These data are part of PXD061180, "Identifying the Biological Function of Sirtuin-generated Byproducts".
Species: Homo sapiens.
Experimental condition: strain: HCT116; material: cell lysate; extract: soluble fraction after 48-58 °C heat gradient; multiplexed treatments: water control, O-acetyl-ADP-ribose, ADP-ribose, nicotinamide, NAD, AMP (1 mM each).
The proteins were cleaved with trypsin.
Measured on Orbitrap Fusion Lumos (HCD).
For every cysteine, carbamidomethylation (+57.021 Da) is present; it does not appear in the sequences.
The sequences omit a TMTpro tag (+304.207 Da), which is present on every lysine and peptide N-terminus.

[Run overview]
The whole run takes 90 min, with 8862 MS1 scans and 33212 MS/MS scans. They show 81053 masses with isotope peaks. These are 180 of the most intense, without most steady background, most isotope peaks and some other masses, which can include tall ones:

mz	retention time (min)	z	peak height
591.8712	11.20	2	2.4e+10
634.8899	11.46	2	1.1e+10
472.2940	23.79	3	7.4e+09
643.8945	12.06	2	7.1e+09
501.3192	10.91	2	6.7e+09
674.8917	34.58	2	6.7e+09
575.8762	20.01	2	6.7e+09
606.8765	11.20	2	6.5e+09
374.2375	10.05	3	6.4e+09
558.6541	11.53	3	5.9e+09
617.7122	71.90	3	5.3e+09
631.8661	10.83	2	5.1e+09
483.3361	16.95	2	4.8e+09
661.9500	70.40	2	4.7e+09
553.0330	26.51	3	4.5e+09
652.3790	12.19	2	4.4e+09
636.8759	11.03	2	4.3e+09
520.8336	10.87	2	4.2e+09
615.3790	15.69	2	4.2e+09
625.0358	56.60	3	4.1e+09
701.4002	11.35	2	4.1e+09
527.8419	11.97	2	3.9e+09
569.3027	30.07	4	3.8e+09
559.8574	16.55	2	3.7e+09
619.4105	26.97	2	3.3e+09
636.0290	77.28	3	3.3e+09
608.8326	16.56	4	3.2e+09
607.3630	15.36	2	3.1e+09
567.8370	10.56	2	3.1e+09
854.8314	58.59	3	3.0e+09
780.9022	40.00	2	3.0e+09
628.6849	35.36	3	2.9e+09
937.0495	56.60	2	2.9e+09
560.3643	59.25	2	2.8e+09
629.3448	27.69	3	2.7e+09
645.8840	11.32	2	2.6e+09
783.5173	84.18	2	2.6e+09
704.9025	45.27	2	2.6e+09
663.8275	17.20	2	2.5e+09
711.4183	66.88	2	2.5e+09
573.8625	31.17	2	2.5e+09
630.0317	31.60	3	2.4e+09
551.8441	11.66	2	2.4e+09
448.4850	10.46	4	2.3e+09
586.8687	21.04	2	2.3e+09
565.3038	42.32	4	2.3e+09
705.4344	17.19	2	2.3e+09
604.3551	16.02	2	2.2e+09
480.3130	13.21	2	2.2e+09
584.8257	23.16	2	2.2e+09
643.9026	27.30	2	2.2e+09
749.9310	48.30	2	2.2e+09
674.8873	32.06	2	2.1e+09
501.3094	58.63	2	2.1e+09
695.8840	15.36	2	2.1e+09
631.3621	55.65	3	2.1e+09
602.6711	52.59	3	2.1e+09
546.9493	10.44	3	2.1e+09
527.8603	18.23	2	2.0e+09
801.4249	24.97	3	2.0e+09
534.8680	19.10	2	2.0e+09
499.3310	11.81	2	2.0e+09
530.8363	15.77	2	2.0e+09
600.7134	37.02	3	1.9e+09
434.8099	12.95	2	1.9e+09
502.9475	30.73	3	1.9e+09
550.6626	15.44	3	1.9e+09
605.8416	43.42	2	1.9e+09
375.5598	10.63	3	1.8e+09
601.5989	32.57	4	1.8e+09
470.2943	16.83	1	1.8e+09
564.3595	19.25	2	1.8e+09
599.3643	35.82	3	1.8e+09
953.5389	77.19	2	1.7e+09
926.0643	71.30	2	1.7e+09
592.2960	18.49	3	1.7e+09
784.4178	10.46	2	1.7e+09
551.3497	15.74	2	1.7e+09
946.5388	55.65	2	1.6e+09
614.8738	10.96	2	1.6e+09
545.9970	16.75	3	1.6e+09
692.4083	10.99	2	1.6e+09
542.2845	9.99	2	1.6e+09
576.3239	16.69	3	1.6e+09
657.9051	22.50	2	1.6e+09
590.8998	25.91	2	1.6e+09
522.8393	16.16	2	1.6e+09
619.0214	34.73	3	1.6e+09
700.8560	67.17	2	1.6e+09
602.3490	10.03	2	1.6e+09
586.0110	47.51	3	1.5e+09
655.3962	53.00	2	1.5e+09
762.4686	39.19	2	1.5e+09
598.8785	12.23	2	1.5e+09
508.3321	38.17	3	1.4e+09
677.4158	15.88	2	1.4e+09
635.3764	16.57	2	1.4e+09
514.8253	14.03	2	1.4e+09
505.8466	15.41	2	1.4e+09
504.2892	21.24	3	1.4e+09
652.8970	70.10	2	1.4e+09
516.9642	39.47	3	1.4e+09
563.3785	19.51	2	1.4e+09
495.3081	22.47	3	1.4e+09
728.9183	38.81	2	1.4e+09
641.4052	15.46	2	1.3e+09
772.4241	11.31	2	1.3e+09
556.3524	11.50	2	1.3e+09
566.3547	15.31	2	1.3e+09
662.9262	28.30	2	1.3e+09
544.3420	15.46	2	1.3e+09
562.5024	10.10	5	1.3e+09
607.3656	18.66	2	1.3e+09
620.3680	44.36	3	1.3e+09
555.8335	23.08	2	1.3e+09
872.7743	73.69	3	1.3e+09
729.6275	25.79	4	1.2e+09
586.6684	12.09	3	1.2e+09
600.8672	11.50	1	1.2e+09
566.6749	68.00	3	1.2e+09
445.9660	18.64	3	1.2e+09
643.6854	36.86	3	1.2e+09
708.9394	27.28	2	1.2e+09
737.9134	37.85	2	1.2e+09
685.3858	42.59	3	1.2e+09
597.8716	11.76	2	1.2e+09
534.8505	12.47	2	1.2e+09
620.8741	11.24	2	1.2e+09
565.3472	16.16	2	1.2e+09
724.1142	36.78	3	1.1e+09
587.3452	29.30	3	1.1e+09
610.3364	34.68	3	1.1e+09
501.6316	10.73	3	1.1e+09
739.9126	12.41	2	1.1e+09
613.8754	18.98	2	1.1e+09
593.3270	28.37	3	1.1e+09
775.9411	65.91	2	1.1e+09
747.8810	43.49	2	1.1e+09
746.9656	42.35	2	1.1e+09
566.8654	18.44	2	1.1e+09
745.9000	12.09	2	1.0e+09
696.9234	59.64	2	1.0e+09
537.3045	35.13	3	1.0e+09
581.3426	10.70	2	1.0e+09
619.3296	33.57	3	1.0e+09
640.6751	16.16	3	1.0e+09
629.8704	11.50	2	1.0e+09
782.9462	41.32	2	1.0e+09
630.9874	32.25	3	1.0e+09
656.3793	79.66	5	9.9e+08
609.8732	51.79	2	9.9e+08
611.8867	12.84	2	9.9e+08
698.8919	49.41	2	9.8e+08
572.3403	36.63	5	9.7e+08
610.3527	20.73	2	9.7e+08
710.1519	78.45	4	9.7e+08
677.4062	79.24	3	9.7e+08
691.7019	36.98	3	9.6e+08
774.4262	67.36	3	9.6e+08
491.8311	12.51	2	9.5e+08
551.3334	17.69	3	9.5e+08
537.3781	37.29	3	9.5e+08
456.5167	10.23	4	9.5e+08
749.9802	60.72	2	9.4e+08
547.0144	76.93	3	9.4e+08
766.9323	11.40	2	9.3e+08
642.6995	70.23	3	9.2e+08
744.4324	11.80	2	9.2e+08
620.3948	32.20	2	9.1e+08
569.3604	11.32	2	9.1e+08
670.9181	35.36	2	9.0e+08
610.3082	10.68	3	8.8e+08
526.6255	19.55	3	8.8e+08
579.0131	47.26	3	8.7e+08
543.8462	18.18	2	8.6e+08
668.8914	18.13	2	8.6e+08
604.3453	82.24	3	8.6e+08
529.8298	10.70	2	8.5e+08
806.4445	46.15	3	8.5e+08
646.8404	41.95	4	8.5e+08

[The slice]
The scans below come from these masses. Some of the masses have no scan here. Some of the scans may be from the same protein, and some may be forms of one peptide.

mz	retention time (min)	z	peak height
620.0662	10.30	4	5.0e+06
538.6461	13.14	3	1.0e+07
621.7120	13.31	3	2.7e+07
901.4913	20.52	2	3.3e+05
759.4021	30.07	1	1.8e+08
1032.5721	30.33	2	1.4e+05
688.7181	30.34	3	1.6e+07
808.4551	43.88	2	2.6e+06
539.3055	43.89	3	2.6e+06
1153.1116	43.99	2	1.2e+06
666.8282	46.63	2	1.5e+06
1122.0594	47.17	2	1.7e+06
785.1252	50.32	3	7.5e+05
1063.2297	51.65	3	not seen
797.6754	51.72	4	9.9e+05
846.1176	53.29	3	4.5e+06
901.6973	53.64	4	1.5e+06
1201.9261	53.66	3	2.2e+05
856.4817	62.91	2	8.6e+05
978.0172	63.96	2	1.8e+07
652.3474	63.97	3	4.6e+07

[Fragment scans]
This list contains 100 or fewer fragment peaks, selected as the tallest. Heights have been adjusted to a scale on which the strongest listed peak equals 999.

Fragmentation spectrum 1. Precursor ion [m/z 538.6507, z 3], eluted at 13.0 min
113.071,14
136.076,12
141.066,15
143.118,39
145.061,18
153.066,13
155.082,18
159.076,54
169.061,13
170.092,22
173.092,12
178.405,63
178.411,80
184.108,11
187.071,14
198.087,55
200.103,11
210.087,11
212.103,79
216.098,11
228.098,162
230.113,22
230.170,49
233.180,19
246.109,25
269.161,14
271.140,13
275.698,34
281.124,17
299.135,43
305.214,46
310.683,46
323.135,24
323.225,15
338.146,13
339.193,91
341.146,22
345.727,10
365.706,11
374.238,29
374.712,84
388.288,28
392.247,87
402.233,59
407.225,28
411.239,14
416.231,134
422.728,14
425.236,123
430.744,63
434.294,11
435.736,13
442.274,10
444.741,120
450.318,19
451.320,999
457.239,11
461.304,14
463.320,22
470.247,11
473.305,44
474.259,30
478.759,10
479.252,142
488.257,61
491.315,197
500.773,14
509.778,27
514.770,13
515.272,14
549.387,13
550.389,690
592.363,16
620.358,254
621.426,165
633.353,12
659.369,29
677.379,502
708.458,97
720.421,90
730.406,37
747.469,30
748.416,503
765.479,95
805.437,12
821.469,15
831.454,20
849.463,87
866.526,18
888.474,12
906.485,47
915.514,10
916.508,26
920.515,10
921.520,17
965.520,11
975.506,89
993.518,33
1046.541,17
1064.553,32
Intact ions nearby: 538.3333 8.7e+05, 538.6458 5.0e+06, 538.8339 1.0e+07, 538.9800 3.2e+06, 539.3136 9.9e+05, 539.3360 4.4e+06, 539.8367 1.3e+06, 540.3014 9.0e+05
Shortlist:
1. SVEGATGSAVK (confident)
Identified fragments: int(TG-H2O) (141.066) | int(GS) (145.061) | int(AT-H2O) (155.082) | int(TG) (159.076) | int(EG-H2O) (169.061) | int(AT) (173.092) | int(EG) (187.071) | int(GSA-H2O) (198.087) | int(GAT-H2O) (212.103) | int(GSA) (216.098) | int(TGS-H2O) (228.098) | int(GAT) (230.113) | int(TGS) (246.109) | y2^2 (275.698) | whole tag (305.214) | y4-H2O^2 (345.727) | y5-H2O^2 (374.238) | b1 (392.247) | y1-NH3 (434.294) | y1 (451.320) | a2 (463.320) | b2-H2O (473.305) | b2 (491.315) | y2 (550.389) | a3 (592.363) | b3 (620.358) | y3 (621.426) | b4-H2O (659.369) | b4 (677.379) | y4 (708.458) | a5 (720.421) | b5-H2O (730.406) | y5-H2O (747.469) | b5 (748.416) | y5 (765.479) | a6 (821.469) | b6-H2O (831.454) | b6 (849.463) | y6 (866.526) | b7-H2O (888.474) | b7 (906.485) | a8 (965.520) | b8-H2O (975.506) | b8 (993.518) | b9-H2O (1046.541) | b9 (1064.553)

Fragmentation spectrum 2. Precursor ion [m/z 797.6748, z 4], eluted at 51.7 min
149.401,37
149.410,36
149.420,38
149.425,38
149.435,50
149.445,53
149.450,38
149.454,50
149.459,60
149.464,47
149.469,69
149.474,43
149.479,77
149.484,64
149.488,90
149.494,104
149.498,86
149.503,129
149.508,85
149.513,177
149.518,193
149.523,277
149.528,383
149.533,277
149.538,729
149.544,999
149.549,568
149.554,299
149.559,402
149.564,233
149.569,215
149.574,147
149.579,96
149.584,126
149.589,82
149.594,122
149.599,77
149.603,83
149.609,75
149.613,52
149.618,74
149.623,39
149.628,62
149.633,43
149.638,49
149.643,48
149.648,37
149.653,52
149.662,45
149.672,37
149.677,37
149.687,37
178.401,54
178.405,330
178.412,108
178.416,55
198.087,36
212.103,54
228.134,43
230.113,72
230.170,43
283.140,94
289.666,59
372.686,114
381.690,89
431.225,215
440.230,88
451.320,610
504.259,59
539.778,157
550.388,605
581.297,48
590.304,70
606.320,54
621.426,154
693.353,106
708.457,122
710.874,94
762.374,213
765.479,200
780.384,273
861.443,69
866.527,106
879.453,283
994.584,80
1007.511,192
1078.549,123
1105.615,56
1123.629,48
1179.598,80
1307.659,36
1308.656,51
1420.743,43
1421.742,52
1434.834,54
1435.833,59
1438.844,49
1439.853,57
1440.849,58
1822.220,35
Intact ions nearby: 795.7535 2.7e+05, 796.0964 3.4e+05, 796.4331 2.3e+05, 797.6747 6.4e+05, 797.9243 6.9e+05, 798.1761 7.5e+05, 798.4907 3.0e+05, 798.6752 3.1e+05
Compared with scan 1, this peptide measures about 1573.74 Da heavier. The peaks in common include scan 1's y1, y2, y3, y4, y5 and y6.
Shortlist:
1. N(-nh3)GFSSVQATQLQTTQSVEGATGSAVK (leaning)
Identified fragments: int(GAT-H2O) (212.103) | int(GAT) (230.113) | y1 (451.320) | y2 (550.388) | b3 (606.320) | y3 (621.426) | b4 (693.353) | y4 (708.457) | b5-H2O (762.374) | y5 (765.479) | b5 (780.384) | b6-H2O (861.443) | y6 (866.527) | b6 (879.453) | y8 (994.584) | b7 (1007.511) | b8 (1078.549) | y9-H2O (1105.615) | y9 (1123.629) | b9 (1179.598) | b10 (1307.659) | b10+i (1308.656) | b11 (1420.743) | b11+i (1421.742)

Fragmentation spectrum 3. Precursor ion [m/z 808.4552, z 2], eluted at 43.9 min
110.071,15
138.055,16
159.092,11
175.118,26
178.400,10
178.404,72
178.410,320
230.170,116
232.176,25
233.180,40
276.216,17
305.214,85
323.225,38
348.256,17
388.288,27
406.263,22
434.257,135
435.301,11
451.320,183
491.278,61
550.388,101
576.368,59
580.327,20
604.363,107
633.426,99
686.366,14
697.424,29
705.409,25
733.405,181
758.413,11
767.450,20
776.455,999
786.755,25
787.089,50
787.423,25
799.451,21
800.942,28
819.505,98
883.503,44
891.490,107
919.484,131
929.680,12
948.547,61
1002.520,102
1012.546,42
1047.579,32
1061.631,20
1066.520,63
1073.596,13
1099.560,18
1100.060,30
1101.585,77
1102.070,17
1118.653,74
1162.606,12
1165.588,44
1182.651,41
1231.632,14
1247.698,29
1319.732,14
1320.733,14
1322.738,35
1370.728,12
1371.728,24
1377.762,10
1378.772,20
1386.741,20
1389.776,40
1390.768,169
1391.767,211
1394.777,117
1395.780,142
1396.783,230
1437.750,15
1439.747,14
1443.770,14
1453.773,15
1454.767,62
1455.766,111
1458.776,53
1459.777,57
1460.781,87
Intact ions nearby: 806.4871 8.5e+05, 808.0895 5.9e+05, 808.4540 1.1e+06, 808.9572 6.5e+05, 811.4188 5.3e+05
Shortlist:
1. EGIEWM(ox)VK (confident)
Identified fragments: W immonium (159.092) | whole tag (305.214) | a1 (406.263) | b1 (434.257) | y1 (451.320) | b2 (491.278) | y2 (550.388) | a3 (576.368) | b3 (604.363) | y3-CH4SO (633.426) | y3 (697.424) | a4 (705.409) | b4 (733.405) | parent-CH4SO^2 (776.455) | parent-H2O^2 (799.451) | y4-CH4SO (819.505) | y4 (883.503) | a5 (891.490) | b5 (919.484) | y5-CH4SO (948.547) | b6-CH4SO (1002.520) | y5 (1012.546) | y6-CH4SO (1061.631) | b6 (1066.520) | b7-CH4SO (1101.585) | y7-CH4SO (1118.653) | b7 (1165.588) | y7 (1182.651)

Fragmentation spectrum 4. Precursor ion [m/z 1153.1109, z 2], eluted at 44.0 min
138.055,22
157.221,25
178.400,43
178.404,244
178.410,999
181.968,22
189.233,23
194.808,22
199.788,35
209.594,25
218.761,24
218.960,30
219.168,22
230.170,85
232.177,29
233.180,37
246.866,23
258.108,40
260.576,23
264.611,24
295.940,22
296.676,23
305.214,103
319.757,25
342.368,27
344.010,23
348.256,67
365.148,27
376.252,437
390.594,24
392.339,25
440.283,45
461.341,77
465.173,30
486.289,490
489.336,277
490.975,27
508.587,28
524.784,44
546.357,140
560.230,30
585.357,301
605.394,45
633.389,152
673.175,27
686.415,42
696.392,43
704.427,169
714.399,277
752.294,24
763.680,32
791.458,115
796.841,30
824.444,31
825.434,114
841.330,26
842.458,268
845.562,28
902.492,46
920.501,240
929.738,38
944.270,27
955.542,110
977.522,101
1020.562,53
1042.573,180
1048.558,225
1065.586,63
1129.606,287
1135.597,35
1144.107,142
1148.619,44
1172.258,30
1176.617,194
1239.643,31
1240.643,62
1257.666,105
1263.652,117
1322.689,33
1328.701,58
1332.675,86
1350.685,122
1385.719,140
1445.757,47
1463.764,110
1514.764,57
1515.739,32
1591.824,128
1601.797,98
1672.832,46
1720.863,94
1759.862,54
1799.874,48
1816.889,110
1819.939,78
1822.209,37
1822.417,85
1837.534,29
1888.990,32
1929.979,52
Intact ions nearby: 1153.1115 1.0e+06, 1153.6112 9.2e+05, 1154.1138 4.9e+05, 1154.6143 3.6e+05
Shortlist: unknown

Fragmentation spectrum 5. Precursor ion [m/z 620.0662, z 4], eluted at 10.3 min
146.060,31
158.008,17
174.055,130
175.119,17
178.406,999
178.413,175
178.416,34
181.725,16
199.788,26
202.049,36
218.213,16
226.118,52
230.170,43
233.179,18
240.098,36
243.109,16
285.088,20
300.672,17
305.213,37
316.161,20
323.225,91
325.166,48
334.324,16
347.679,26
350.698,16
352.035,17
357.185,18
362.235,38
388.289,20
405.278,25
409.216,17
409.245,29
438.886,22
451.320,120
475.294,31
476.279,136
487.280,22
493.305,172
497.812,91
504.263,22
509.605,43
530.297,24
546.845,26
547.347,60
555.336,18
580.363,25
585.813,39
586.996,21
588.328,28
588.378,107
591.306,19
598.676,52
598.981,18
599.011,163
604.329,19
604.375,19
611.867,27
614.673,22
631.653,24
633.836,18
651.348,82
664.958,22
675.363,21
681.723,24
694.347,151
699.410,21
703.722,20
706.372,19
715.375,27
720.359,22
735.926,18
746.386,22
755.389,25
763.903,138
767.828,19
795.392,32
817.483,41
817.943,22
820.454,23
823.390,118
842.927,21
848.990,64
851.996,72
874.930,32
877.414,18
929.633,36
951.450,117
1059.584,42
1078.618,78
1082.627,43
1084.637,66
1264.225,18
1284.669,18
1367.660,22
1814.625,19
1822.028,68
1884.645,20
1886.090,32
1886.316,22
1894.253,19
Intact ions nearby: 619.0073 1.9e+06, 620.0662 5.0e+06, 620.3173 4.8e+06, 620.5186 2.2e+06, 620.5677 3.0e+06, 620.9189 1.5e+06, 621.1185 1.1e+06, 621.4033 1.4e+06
Shortlist:
1. GNW(diox)EQPQNQNQTQHK (fairly confident)
Identified fragments: whole tag (305.213) | b1 (362.235) | y4^2 (409.245) | y1 (451.320) | b2 (476.279) | y10^3 (509.605) | y6^2 (530.297) | y7-NH3^2 (585.813) | y2 (588.378) | y8^2 (651.348) | b3 (694.347) | y3-NH3 (699.410) | y9-H2O^2 (706.372) | y9^2 (715.375) | y10-NH3^2 (755.389) | y10^2 (763.903) | a4 (795.392) | y4 (817.483) | b4 (823.390) | b5 (951.450) | y6 (1059.584) | y8-NH3 (1284.669)

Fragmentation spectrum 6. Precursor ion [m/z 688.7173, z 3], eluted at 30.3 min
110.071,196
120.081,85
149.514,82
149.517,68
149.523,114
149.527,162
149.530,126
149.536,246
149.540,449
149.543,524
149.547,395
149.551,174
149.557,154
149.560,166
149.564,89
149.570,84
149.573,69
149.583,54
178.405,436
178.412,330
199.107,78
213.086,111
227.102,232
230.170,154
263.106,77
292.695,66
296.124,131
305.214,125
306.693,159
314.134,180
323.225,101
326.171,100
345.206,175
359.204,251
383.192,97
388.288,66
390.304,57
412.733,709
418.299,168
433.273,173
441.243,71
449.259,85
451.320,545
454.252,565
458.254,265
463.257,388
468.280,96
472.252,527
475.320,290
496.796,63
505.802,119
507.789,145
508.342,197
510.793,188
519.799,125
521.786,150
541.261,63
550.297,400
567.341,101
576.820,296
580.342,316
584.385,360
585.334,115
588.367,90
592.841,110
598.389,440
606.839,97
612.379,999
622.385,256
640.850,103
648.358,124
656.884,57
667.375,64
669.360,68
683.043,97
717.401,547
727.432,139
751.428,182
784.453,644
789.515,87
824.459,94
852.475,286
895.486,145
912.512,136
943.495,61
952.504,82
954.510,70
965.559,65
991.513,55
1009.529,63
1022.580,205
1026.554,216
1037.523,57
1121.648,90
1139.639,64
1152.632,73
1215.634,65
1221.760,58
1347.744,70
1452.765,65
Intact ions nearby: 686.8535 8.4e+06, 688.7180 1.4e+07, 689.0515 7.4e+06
Shortlist:
1. LGHPDTLNQGEFK (confident)
Identified fragments: H immonium (110.071) | F immonium (120.081) | int(PD) (213.086) | int(PDT-H2O) (296.124) | whole tag (305.214) | b3^2 (306.693) | int(PDT) (314.134) | a1 (390.304) | b5^2 (412.733) | b1 (418.299) | y1 (451.320) | b6-H2O^2 (454.252) | b6^2 (463.257) | b2 (475.320) | b7-H2O^2 (510.793) | b7^2 (519.799) | int(PDTLN) (541.261) | b8^2 (576.820) | a3 (584.385) | y2 (598.389) | b3 (612.379) | b9^2 (640.850) | b10^2 (669.360) | parent-NH3^3 (683.043) | y3 (727.432) | y4 (784.453) | b5 (824.459) | y5-NH3 (895.486) | y5 (912.512) | y6-NH3 (1009.529) | y6 (1026.554) | y7 (1139.639) | b8 (1152.632) | y10 (1452.765)

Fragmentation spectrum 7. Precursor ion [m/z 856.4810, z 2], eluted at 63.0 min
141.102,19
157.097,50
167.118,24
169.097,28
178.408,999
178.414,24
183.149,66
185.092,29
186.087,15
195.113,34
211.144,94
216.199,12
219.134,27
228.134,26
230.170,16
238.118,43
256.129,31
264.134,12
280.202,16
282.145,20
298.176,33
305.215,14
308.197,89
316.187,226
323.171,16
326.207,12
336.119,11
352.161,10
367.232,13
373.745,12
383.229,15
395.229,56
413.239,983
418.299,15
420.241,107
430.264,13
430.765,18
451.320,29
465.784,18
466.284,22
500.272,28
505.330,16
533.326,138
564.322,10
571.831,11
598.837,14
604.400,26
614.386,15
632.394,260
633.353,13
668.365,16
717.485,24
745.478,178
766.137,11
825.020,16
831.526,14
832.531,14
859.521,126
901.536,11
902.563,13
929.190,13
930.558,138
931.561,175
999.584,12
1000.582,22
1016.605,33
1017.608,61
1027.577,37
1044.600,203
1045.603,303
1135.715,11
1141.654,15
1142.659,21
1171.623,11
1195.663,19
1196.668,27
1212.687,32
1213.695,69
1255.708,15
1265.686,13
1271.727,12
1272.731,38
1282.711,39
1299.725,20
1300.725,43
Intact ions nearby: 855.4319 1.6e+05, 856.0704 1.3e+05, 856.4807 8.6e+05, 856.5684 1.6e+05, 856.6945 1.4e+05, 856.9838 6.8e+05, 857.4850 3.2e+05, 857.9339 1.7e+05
Shortlist:
1. DIVINANPASPPLS (confident)
Identified fragments: int(PA-CO) (141.102) | int(SP-CO) (157.097) | int(PP-CO) (167.118) | int(PA) (169.097) | int(PL-CO) (183.149) | int(SP) (185.092) | int(NA) (186.087) | int(PP) (195.113) | int(PL) (211.144) | y2 (219.134) | int(IN) (228.134) | int(PAS-H2O) (238.118) | int(PAS) (256.129) | int(SPP-H2O) (264.134) | int(SPP) (282.145) | y3-H2O (298.176) | whole tag (305.215) | int(PPL) (308.197) | y3 (316.187) | y4-H2O (395.229) | y4 (413.239) | b1 (420.241) | y5 (500.272) | a2 (505.330) | b2 (533.326) | a3 (604.400) | b3-H2O (614.386) | b3 (632.394) | y7 (668.365) | a4 (717.485) | b4 (745.478) | a5 (831.526) | a5+i (832.531) | b5 (859.521) | a6 (902.563) | b6 (930.558) | a7 (1016.605) | b7-NH3 (1027.577) | b7 (1044.600) | b8 (1141.654) | b9-NH3 (1195.663) | b9 (1212.687) | a10 (1271.727) | b10 (1299.725)

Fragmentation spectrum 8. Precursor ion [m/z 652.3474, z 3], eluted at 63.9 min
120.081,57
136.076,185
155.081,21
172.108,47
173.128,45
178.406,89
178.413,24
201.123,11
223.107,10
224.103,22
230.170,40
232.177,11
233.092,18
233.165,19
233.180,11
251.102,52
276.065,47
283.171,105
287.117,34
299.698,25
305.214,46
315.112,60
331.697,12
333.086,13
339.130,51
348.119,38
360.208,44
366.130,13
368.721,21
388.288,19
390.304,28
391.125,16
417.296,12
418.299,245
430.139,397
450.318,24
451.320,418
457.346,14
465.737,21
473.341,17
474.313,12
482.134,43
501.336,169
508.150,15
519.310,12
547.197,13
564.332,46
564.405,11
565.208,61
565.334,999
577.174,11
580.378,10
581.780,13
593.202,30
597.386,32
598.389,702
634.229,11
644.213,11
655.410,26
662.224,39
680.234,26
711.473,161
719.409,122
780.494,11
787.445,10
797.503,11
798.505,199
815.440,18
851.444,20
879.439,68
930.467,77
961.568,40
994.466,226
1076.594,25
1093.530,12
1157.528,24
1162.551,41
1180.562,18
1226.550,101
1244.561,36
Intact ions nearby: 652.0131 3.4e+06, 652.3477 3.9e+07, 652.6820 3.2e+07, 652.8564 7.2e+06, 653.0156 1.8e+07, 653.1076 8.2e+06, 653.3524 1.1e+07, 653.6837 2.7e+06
Shortlist:
1. LM(ox)PGCDYSLFK (confident)
Identified fragments: F immonium (120.081) | Y immonium (136.076) | int(PG) (155.081) | int(SL-CO) (173.128) | int(SL) (201.123) | int(YS-CO) (223.107) | int(YS-H2O) (233.092) | int(YS) (251.102) | int(CD) (276.065) | y2^2 (299.698) | whole tag (305.214) | int(PGC) (315.112) | int(GCD) (333.086) | int(DYS-H2O) (348.119) | int(DYS) (366.130) | a1 (390.304) | b1 (418.299) | int(PGCD) (430.139) | y1 (451.320) | b2-CH4SO (501.336) | b2 (565.334) | y2-H2O (580.378) | int(PGCDY) (593.202) | y2 (598.389) | b4-CH4SO (655.410) | int(PGCDYS) (680.234) | y3 (711.473) | b4 (719.409) | y4-H2O (780.494) | y4 (798.505) | b5-CH4SO (815.440) | a5 (851.444) | b5 (879.439) | b6-CH4SO (930.467) | y5 (961.568) | b6 (994.466) | y6 (1076.594) | b7-CH4SO (1093.530) | b7 (1157.528) | b8-CH4SO (1180.562) | b8-H2O (1226.550) | b8 (1244.561)

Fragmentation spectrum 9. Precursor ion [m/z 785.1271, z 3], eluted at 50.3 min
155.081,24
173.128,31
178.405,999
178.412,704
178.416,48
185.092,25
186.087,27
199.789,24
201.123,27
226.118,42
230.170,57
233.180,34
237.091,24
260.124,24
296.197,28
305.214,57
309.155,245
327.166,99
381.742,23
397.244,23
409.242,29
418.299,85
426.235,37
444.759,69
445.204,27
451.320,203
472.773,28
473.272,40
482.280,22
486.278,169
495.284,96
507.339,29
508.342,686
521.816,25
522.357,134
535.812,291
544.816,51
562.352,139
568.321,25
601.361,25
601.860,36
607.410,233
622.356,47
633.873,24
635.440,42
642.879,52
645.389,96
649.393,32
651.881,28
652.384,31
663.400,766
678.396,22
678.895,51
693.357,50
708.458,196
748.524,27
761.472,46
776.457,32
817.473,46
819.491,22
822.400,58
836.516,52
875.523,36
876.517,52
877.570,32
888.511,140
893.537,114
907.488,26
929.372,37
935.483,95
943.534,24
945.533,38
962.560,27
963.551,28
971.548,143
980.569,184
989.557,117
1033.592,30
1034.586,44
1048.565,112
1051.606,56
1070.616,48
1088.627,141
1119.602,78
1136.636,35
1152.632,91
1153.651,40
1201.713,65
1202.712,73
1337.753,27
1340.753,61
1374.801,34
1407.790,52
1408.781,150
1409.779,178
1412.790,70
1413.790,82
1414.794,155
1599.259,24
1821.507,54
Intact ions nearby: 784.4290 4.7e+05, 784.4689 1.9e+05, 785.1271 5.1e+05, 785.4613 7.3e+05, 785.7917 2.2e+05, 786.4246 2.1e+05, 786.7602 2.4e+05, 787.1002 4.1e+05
Shortlist:
1. SGITPGATVLTASGQTVGK (confident)
Identified fragments: int(PGA) (226.118) | int(TAS) (260.124) | whole tag (305.214) | int(TPGA) (327.166) | int(PGATV) (426.235) | y1 (451.320) | y7-NH3^2 (482.280) | y2 (508.342) | b3 (562.352) | y9-NH3^2 (568.321) | y3 (607.410) | b4-H2O (645.389) | b4 (663.400) | y4 (708.458) | b6 (817.473) | y5-NH3 (819.491) | y5 (836.516) | y6-H2O (875.523) | y6-NH3 (876.517) | b7 (888.511) | y6 (893.537) | y7-H2O (962.560) | y7-NH3 (963.551) | b8-H2O (971.548) | y7 (980.569) | b8 (989.557) | y8-H2O (1033.592) | y8-NH3 (1034.586) | y8 (1051.606) | b9-H2O (1070.616) | b9 (1088.627) | b10 (1201.713) | b10+i (1202.712)

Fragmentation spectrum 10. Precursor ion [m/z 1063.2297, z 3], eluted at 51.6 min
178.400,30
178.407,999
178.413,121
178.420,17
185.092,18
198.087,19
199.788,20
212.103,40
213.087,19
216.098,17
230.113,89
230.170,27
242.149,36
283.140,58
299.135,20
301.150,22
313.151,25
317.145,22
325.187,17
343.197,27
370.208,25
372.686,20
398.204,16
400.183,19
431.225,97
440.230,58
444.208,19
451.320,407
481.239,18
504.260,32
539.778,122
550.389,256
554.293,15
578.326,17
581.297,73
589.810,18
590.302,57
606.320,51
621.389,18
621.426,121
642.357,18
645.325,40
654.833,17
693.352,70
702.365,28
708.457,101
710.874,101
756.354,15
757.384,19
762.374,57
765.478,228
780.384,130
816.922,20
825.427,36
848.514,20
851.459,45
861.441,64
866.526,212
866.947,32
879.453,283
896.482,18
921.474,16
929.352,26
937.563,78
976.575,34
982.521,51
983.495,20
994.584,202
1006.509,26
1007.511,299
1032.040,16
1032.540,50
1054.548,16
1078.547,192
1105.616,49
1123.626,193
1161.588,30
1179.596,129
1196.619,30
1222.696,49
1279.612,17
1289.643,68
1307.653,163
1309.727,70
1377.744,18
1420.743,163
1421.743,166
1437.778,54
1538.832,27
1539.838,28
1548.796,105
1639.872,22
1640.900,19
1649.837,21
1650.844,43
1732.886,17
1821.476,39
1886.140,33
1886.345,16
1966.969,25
Shortlist: unidentified

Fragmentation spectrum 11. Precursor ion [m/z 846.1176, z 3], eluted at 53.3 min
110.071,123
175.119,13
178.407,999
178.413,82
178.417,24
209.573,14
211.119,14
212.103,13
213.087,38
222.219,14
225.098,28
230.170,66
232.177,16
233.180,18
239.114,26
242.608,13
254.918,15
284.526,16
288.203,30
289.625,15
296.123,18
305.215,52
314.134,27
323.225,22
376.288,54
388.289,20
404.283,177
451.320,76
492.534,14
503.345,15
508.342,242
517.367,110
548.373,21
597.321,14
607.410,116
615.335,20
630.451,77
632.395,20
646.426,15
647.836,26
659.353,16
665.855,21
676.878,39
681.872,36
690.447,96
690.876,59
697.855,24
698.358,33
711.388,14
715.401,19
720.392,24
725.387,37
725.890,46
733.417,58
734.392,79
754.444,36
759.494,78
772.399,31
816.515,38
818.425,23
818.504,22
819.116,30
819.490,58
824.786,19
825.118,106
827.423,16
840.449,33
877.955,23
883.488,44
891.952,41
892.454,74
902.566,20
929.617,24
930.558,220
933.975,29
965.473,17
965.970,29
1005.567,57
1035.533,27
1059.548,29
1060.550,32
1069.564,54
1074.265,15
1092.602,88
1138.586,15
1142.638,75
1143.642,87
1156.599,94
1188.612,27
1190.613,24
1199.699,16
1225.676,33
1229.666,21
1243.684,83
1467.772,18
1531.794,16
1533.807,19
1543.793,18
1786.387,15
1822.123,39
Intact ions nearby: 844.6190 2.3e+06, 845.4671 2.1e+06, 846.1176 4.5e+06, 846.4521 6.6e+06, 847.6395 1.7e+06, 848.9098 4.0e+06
Shortlist:
1. VLLEGNPDTHSWEM(ox)VGK (confident)
Identified fragments: H immonium (110.071) | int(TH-CO) (211.119) | int(NP) (212.103) | int(PD) (213.087) | int(HS) (225.098) | int(TH) (239.114) | int(PDT-H2O) (296.123) | whole tag (305.215) | int(PDT) (314.134) | a1 (376.288) | b1 (404.283) | y1 (451.320) | y2 (508.342) | b2 (517.367) | y3 (607.410) | b3 (630.451) | y9-CH4SO^2 (665.855) | b10-H2O^2 (681.872) | y4-CH4SO (690.447) | b10^2 (690.876) | y9^2 (697.855) | y9^2+i (698.358) | b11-H2O^2 (725.387) | b11-H2O^2+i (725.890) | b11^2 (734.392) | y4 (754.444) | b4 (759.494) | b5 (816.515) | b12-H2O^2 (818.425) | y5-CH4SO (819.490) | parent-CH4SO^3 (824.786) | b12^2 (827.423) | parent-NH3^3 (840.449) | y5 (883.488) | b13^2 (891.952) | b13^2+i (892.454) | a6 (902.566) | b6 (930.558) | b14^2 (965.473) | b14^2+i (965.970) | y6-CH4SO (1005.567) | y6 (1069.564) | y7-CH4SO (1092.602) | y7-H2O (1138.586) | b8 (1142.638) | b8+i (1143.642) | y7 (1156.599) | b9-H2O (1225.676) | y8-CH4SO (1229.666) | b9 (1243.684) | b11 (1467.772)

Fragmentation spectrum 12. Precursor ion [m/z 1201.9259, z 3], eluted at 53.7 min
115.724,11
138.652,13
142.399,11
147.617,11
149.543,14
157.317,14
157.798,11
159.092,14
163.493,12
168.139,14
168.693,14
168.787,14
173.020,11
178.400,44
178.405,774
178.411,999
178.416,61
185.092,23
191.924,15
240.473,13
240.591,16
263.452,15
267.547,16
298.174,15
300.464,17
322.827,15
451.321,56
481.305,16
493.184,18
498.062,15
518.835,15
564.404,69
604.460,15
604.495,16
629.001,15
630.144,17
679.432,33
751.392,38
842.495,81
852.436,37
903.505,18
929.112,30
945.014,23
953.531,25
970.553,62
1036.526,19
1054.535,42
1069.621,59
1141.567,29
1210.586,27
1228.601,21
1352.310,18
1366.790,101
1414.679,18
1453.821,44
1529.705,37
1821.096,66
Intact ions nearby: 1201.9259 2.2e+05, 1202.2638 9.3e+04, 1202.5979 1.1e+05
Shortlist:
1. SQSGSTTTSSWDM(ox)GSTTQSPSLVQYDLK (confident)
Identified fragments: W immonium (159.092) | int(PSL) (298.174) | y1 (451.321) | y2 (564.404) | y3 (679.432) | b5 (751.392) | y4 (842.495) | b6 (852.436) | y5-NH3 (953.531) | y5 (970.553) | b8-H2O (1036.526) | b8 (1054.535) | y6 (1069.621) | b9 (1141.567) | b10-H2O (1210.586) | b10 (1228.601) | y9 (1366.790) | b11 (1414.679) | y10 (1453.821) | b12 (1529.705)

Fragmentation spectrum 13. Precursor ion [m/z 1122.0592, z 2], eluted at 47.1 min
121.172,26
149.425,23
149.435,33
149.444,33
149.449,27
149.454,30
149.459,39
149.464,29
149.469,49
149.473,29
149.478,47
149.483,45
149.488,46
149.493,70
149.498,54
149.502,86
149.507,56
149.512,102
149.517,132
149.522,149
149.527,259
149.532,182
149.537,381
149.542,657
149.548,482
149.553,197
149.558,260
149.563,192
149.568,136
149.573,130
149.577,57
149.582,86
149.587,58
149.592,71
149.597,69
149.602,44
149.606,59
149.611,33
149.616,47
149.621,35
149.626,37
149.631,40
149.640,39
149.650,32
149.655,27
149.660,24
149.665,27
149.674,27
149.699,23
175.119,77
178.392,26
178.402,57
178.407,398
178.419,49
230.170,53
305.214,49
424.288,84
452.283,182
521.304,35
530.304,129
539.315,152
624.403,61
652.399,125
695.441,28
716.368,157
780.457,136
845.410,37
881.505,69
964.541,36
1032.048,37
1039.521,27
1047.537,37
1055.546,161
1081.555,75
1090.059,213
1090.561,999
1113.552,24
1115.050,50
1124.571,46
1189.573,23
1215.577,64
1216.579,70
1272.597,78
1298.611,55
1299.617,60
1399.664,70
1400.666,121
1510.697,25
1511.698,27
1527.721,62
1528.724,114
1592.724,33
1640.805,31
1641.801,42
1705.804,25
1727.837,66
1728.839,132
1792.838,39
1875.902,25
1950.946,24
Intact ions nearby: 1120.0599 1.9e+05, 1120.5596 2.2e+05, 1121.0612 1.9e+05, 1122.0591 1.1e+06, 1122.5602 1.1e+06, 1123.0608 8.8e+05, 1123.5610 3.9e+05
Shortlist:
1. FSIQTM(ox)CPIEGEGNIAR (confident)
Identified fragments: y1 (175.119) | whole tag (305.214) | a1 (424.288) | b1 (452.283) | b2-H2O (521.304) | y5 (530.304) | b2 (539.315) | a3 (624.403) | b3 (652.399) | y7 (716.368) | b4 (780.457) | y8 (845.410) | b5 (881.505) | b6-CH4SO (964.541) | y10 (1055.546) | parent-CH4SO^2 (1090.059) | parent-NH3^2 (1113.552) | b7-CH4SO (1124.571) | y11 (1215.577) | y11+i (1216.579) | y12-CH4SO (1298.611) | y12-CH4SO+i (1299.617) | y13-CH4SO (1399.664) | y14-CH4SO (1527.721) | y14-CH4SO+i (1528.724) | y15-CH4SO (1640.805) | y15-CH4SO+i (1641.801) | y16-CH4SO (1727.837) | y16-CH4SO+i (1728.839)

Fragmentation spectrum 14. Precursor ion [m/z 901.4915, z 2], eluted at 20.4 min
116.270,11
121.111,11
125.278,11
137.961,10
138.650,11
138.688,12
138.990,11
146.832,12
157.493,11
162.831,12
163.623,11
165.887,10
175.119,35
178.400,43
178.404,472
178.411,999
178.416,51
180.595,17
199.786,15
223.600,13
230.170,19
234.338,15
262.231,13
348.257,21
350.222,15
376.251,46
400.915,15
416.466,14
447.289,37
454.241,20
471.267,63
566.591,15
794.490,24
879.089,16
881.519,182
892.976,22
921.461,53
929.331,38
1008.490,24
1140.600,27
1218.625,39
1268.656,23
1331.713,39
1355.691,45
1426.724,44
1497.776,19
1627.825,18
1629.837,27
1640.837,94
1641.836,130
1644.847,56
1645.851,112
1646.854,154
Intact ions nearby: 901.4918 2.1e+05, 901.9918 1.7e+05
Shortlist:
1. AASQGSDSPLLPAQR (confident)
Identified fragments: y1 (175.119) | a1 (348.257) | b1 (376.251) | b2 (447.289) | y4-NH3 (454.241) | y4 (471.267) | y7 (794.490) | y8 (881.519) | parent-NH3^2 (892.976) | b7 (921.461) | b8 (1008.490) | y11 (1140.600) | b10 (1218.625) | y12 (1268.656) | b11 (1331.713) | y13 (1355.691) | y14 (1426.724)

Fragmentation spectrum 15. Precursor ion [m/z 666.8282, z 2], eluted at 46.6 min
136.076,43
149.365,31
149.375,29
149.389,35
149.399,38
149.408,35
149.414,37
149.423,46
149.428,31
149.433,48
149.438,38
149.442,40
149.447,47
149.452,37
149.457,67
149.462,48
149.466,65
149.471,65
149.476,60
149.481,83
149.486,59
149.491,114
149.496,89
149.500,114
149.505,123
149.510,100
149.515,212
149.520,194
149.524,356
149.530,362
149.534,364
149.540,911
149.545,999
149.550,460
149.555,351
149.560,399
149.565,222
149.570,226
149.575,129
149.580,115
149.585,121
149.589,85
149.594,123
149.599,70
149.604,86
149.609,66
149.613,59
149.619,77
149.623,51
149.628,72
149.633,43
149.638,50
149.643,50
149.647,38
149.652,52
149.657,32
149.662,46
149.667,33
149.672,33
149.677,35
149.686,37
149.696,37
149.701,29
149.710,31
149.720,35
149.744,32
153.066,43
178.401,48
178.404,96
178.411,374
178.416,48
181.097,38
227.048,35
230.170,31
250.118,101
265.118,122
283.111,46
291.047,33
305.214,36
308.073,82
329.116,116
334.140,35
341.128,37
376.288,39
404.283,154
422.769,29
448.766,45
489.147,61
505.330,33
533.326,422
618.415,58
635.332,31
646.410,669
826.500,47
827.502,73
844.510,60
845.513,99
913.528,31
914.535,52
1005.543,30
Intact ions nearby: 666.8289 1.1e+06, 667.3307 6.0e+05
Shortlist:
1. VELPTCM(ox)Y (tentative)
Identified fragments: Y immonium (136.076) | y2-CH4SO (265.118) | whole tag (305.214) | y2 (329.116) | a1 (376.288) | b1 (404.283) | y3 (489.147) | a2 (505.330) | b2 (533.326) | a3 (618.415) | b3 (646.410) | b5-H2O (826.500) | b5 (844.510)

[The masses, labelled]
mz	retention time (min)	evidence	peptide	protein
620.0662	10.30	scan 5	GNW(diox)EQPQNQNQTQHK	UBAP2L
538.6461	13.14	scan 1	SVEGATGSAVK	UBAP2L
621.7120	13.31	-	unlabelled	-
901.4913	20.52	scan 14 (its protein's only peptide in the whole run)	AASQGSDSPLLPAQR	SH3PXD2A (rests on one peptide)
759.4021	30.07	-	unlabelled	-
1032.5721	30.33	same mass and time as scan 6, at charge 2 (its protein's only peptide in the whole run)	LGHPDTLNQGEFK	S100A9 (rests on one peptide)
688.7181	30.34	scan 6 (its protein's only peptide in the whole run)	LGHPDTLNQGEFK	S100A9 (rests on one peptide)
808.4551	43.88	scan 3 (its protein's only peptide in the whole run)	EGIEWM(ox)VK	ARFRP1 (rests on one peptide)
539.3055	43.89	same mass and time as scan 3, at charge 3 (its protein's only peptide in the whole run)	EGIEWM(ox)VK	ARFRP1 (rests on one peptide)
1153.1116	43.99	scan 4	unlabelled	-
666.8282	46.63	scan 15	VELPTCM(ox)Y (only a guess)	AIMP2, if the peptide is right
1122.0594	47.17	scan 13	FSIQTM(ox)CPIEGEGNIAR	AIMP2
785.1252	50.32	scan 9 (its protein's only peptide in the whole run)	SGITPGATVLTASGQTVGK	IBA57 (rests on one peptide)
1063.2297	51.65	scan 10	unlabelled	-
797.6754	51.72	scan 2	N(-nh3)GFSSVQATQLQTTQSVEGATGSAVK (uncertain)	UBAP2L, if the peptide is right
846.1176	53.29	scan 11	VLLEGNPDTHSWEM(ox)VGK	UBAP2L
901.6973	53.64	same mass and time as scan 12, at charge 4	SQSGSTTTSSWDM(ox)GSTTQSPSLVQYDLK	UBAP2L
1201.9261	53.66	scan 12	SQSGSTTTSSWDM(ox)GSTTQSPSLVQYDLK	UBAP2L
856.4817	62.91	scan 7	DIVINANPASPPLS	AIMP2
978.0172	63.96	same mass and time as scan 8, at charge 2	LM(ox)PGCDYSLFK	EIF4E
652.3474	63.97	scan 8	LM(ox)PGCDYSLFK	EIF4E

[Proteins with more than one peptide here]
- Scans 1, 5, 11 and 12: 4 peptides of Ubiquitin-associated protein 2-like (UBAP2L, Q14157). These scans cover residues 12-26, 85-101, 380-407 and 634-644 of its 1087 residues. Scan 2 may belong here too.
- Scans 7 and 13: 2 peptides of Aminoacyl tRNA synthase complex-interacting multifunctional protein 2 (AIMP2, Q13155). These scans cover residues 121-134 and 199-215 of its 320 residues. Scan 15 may belong here too.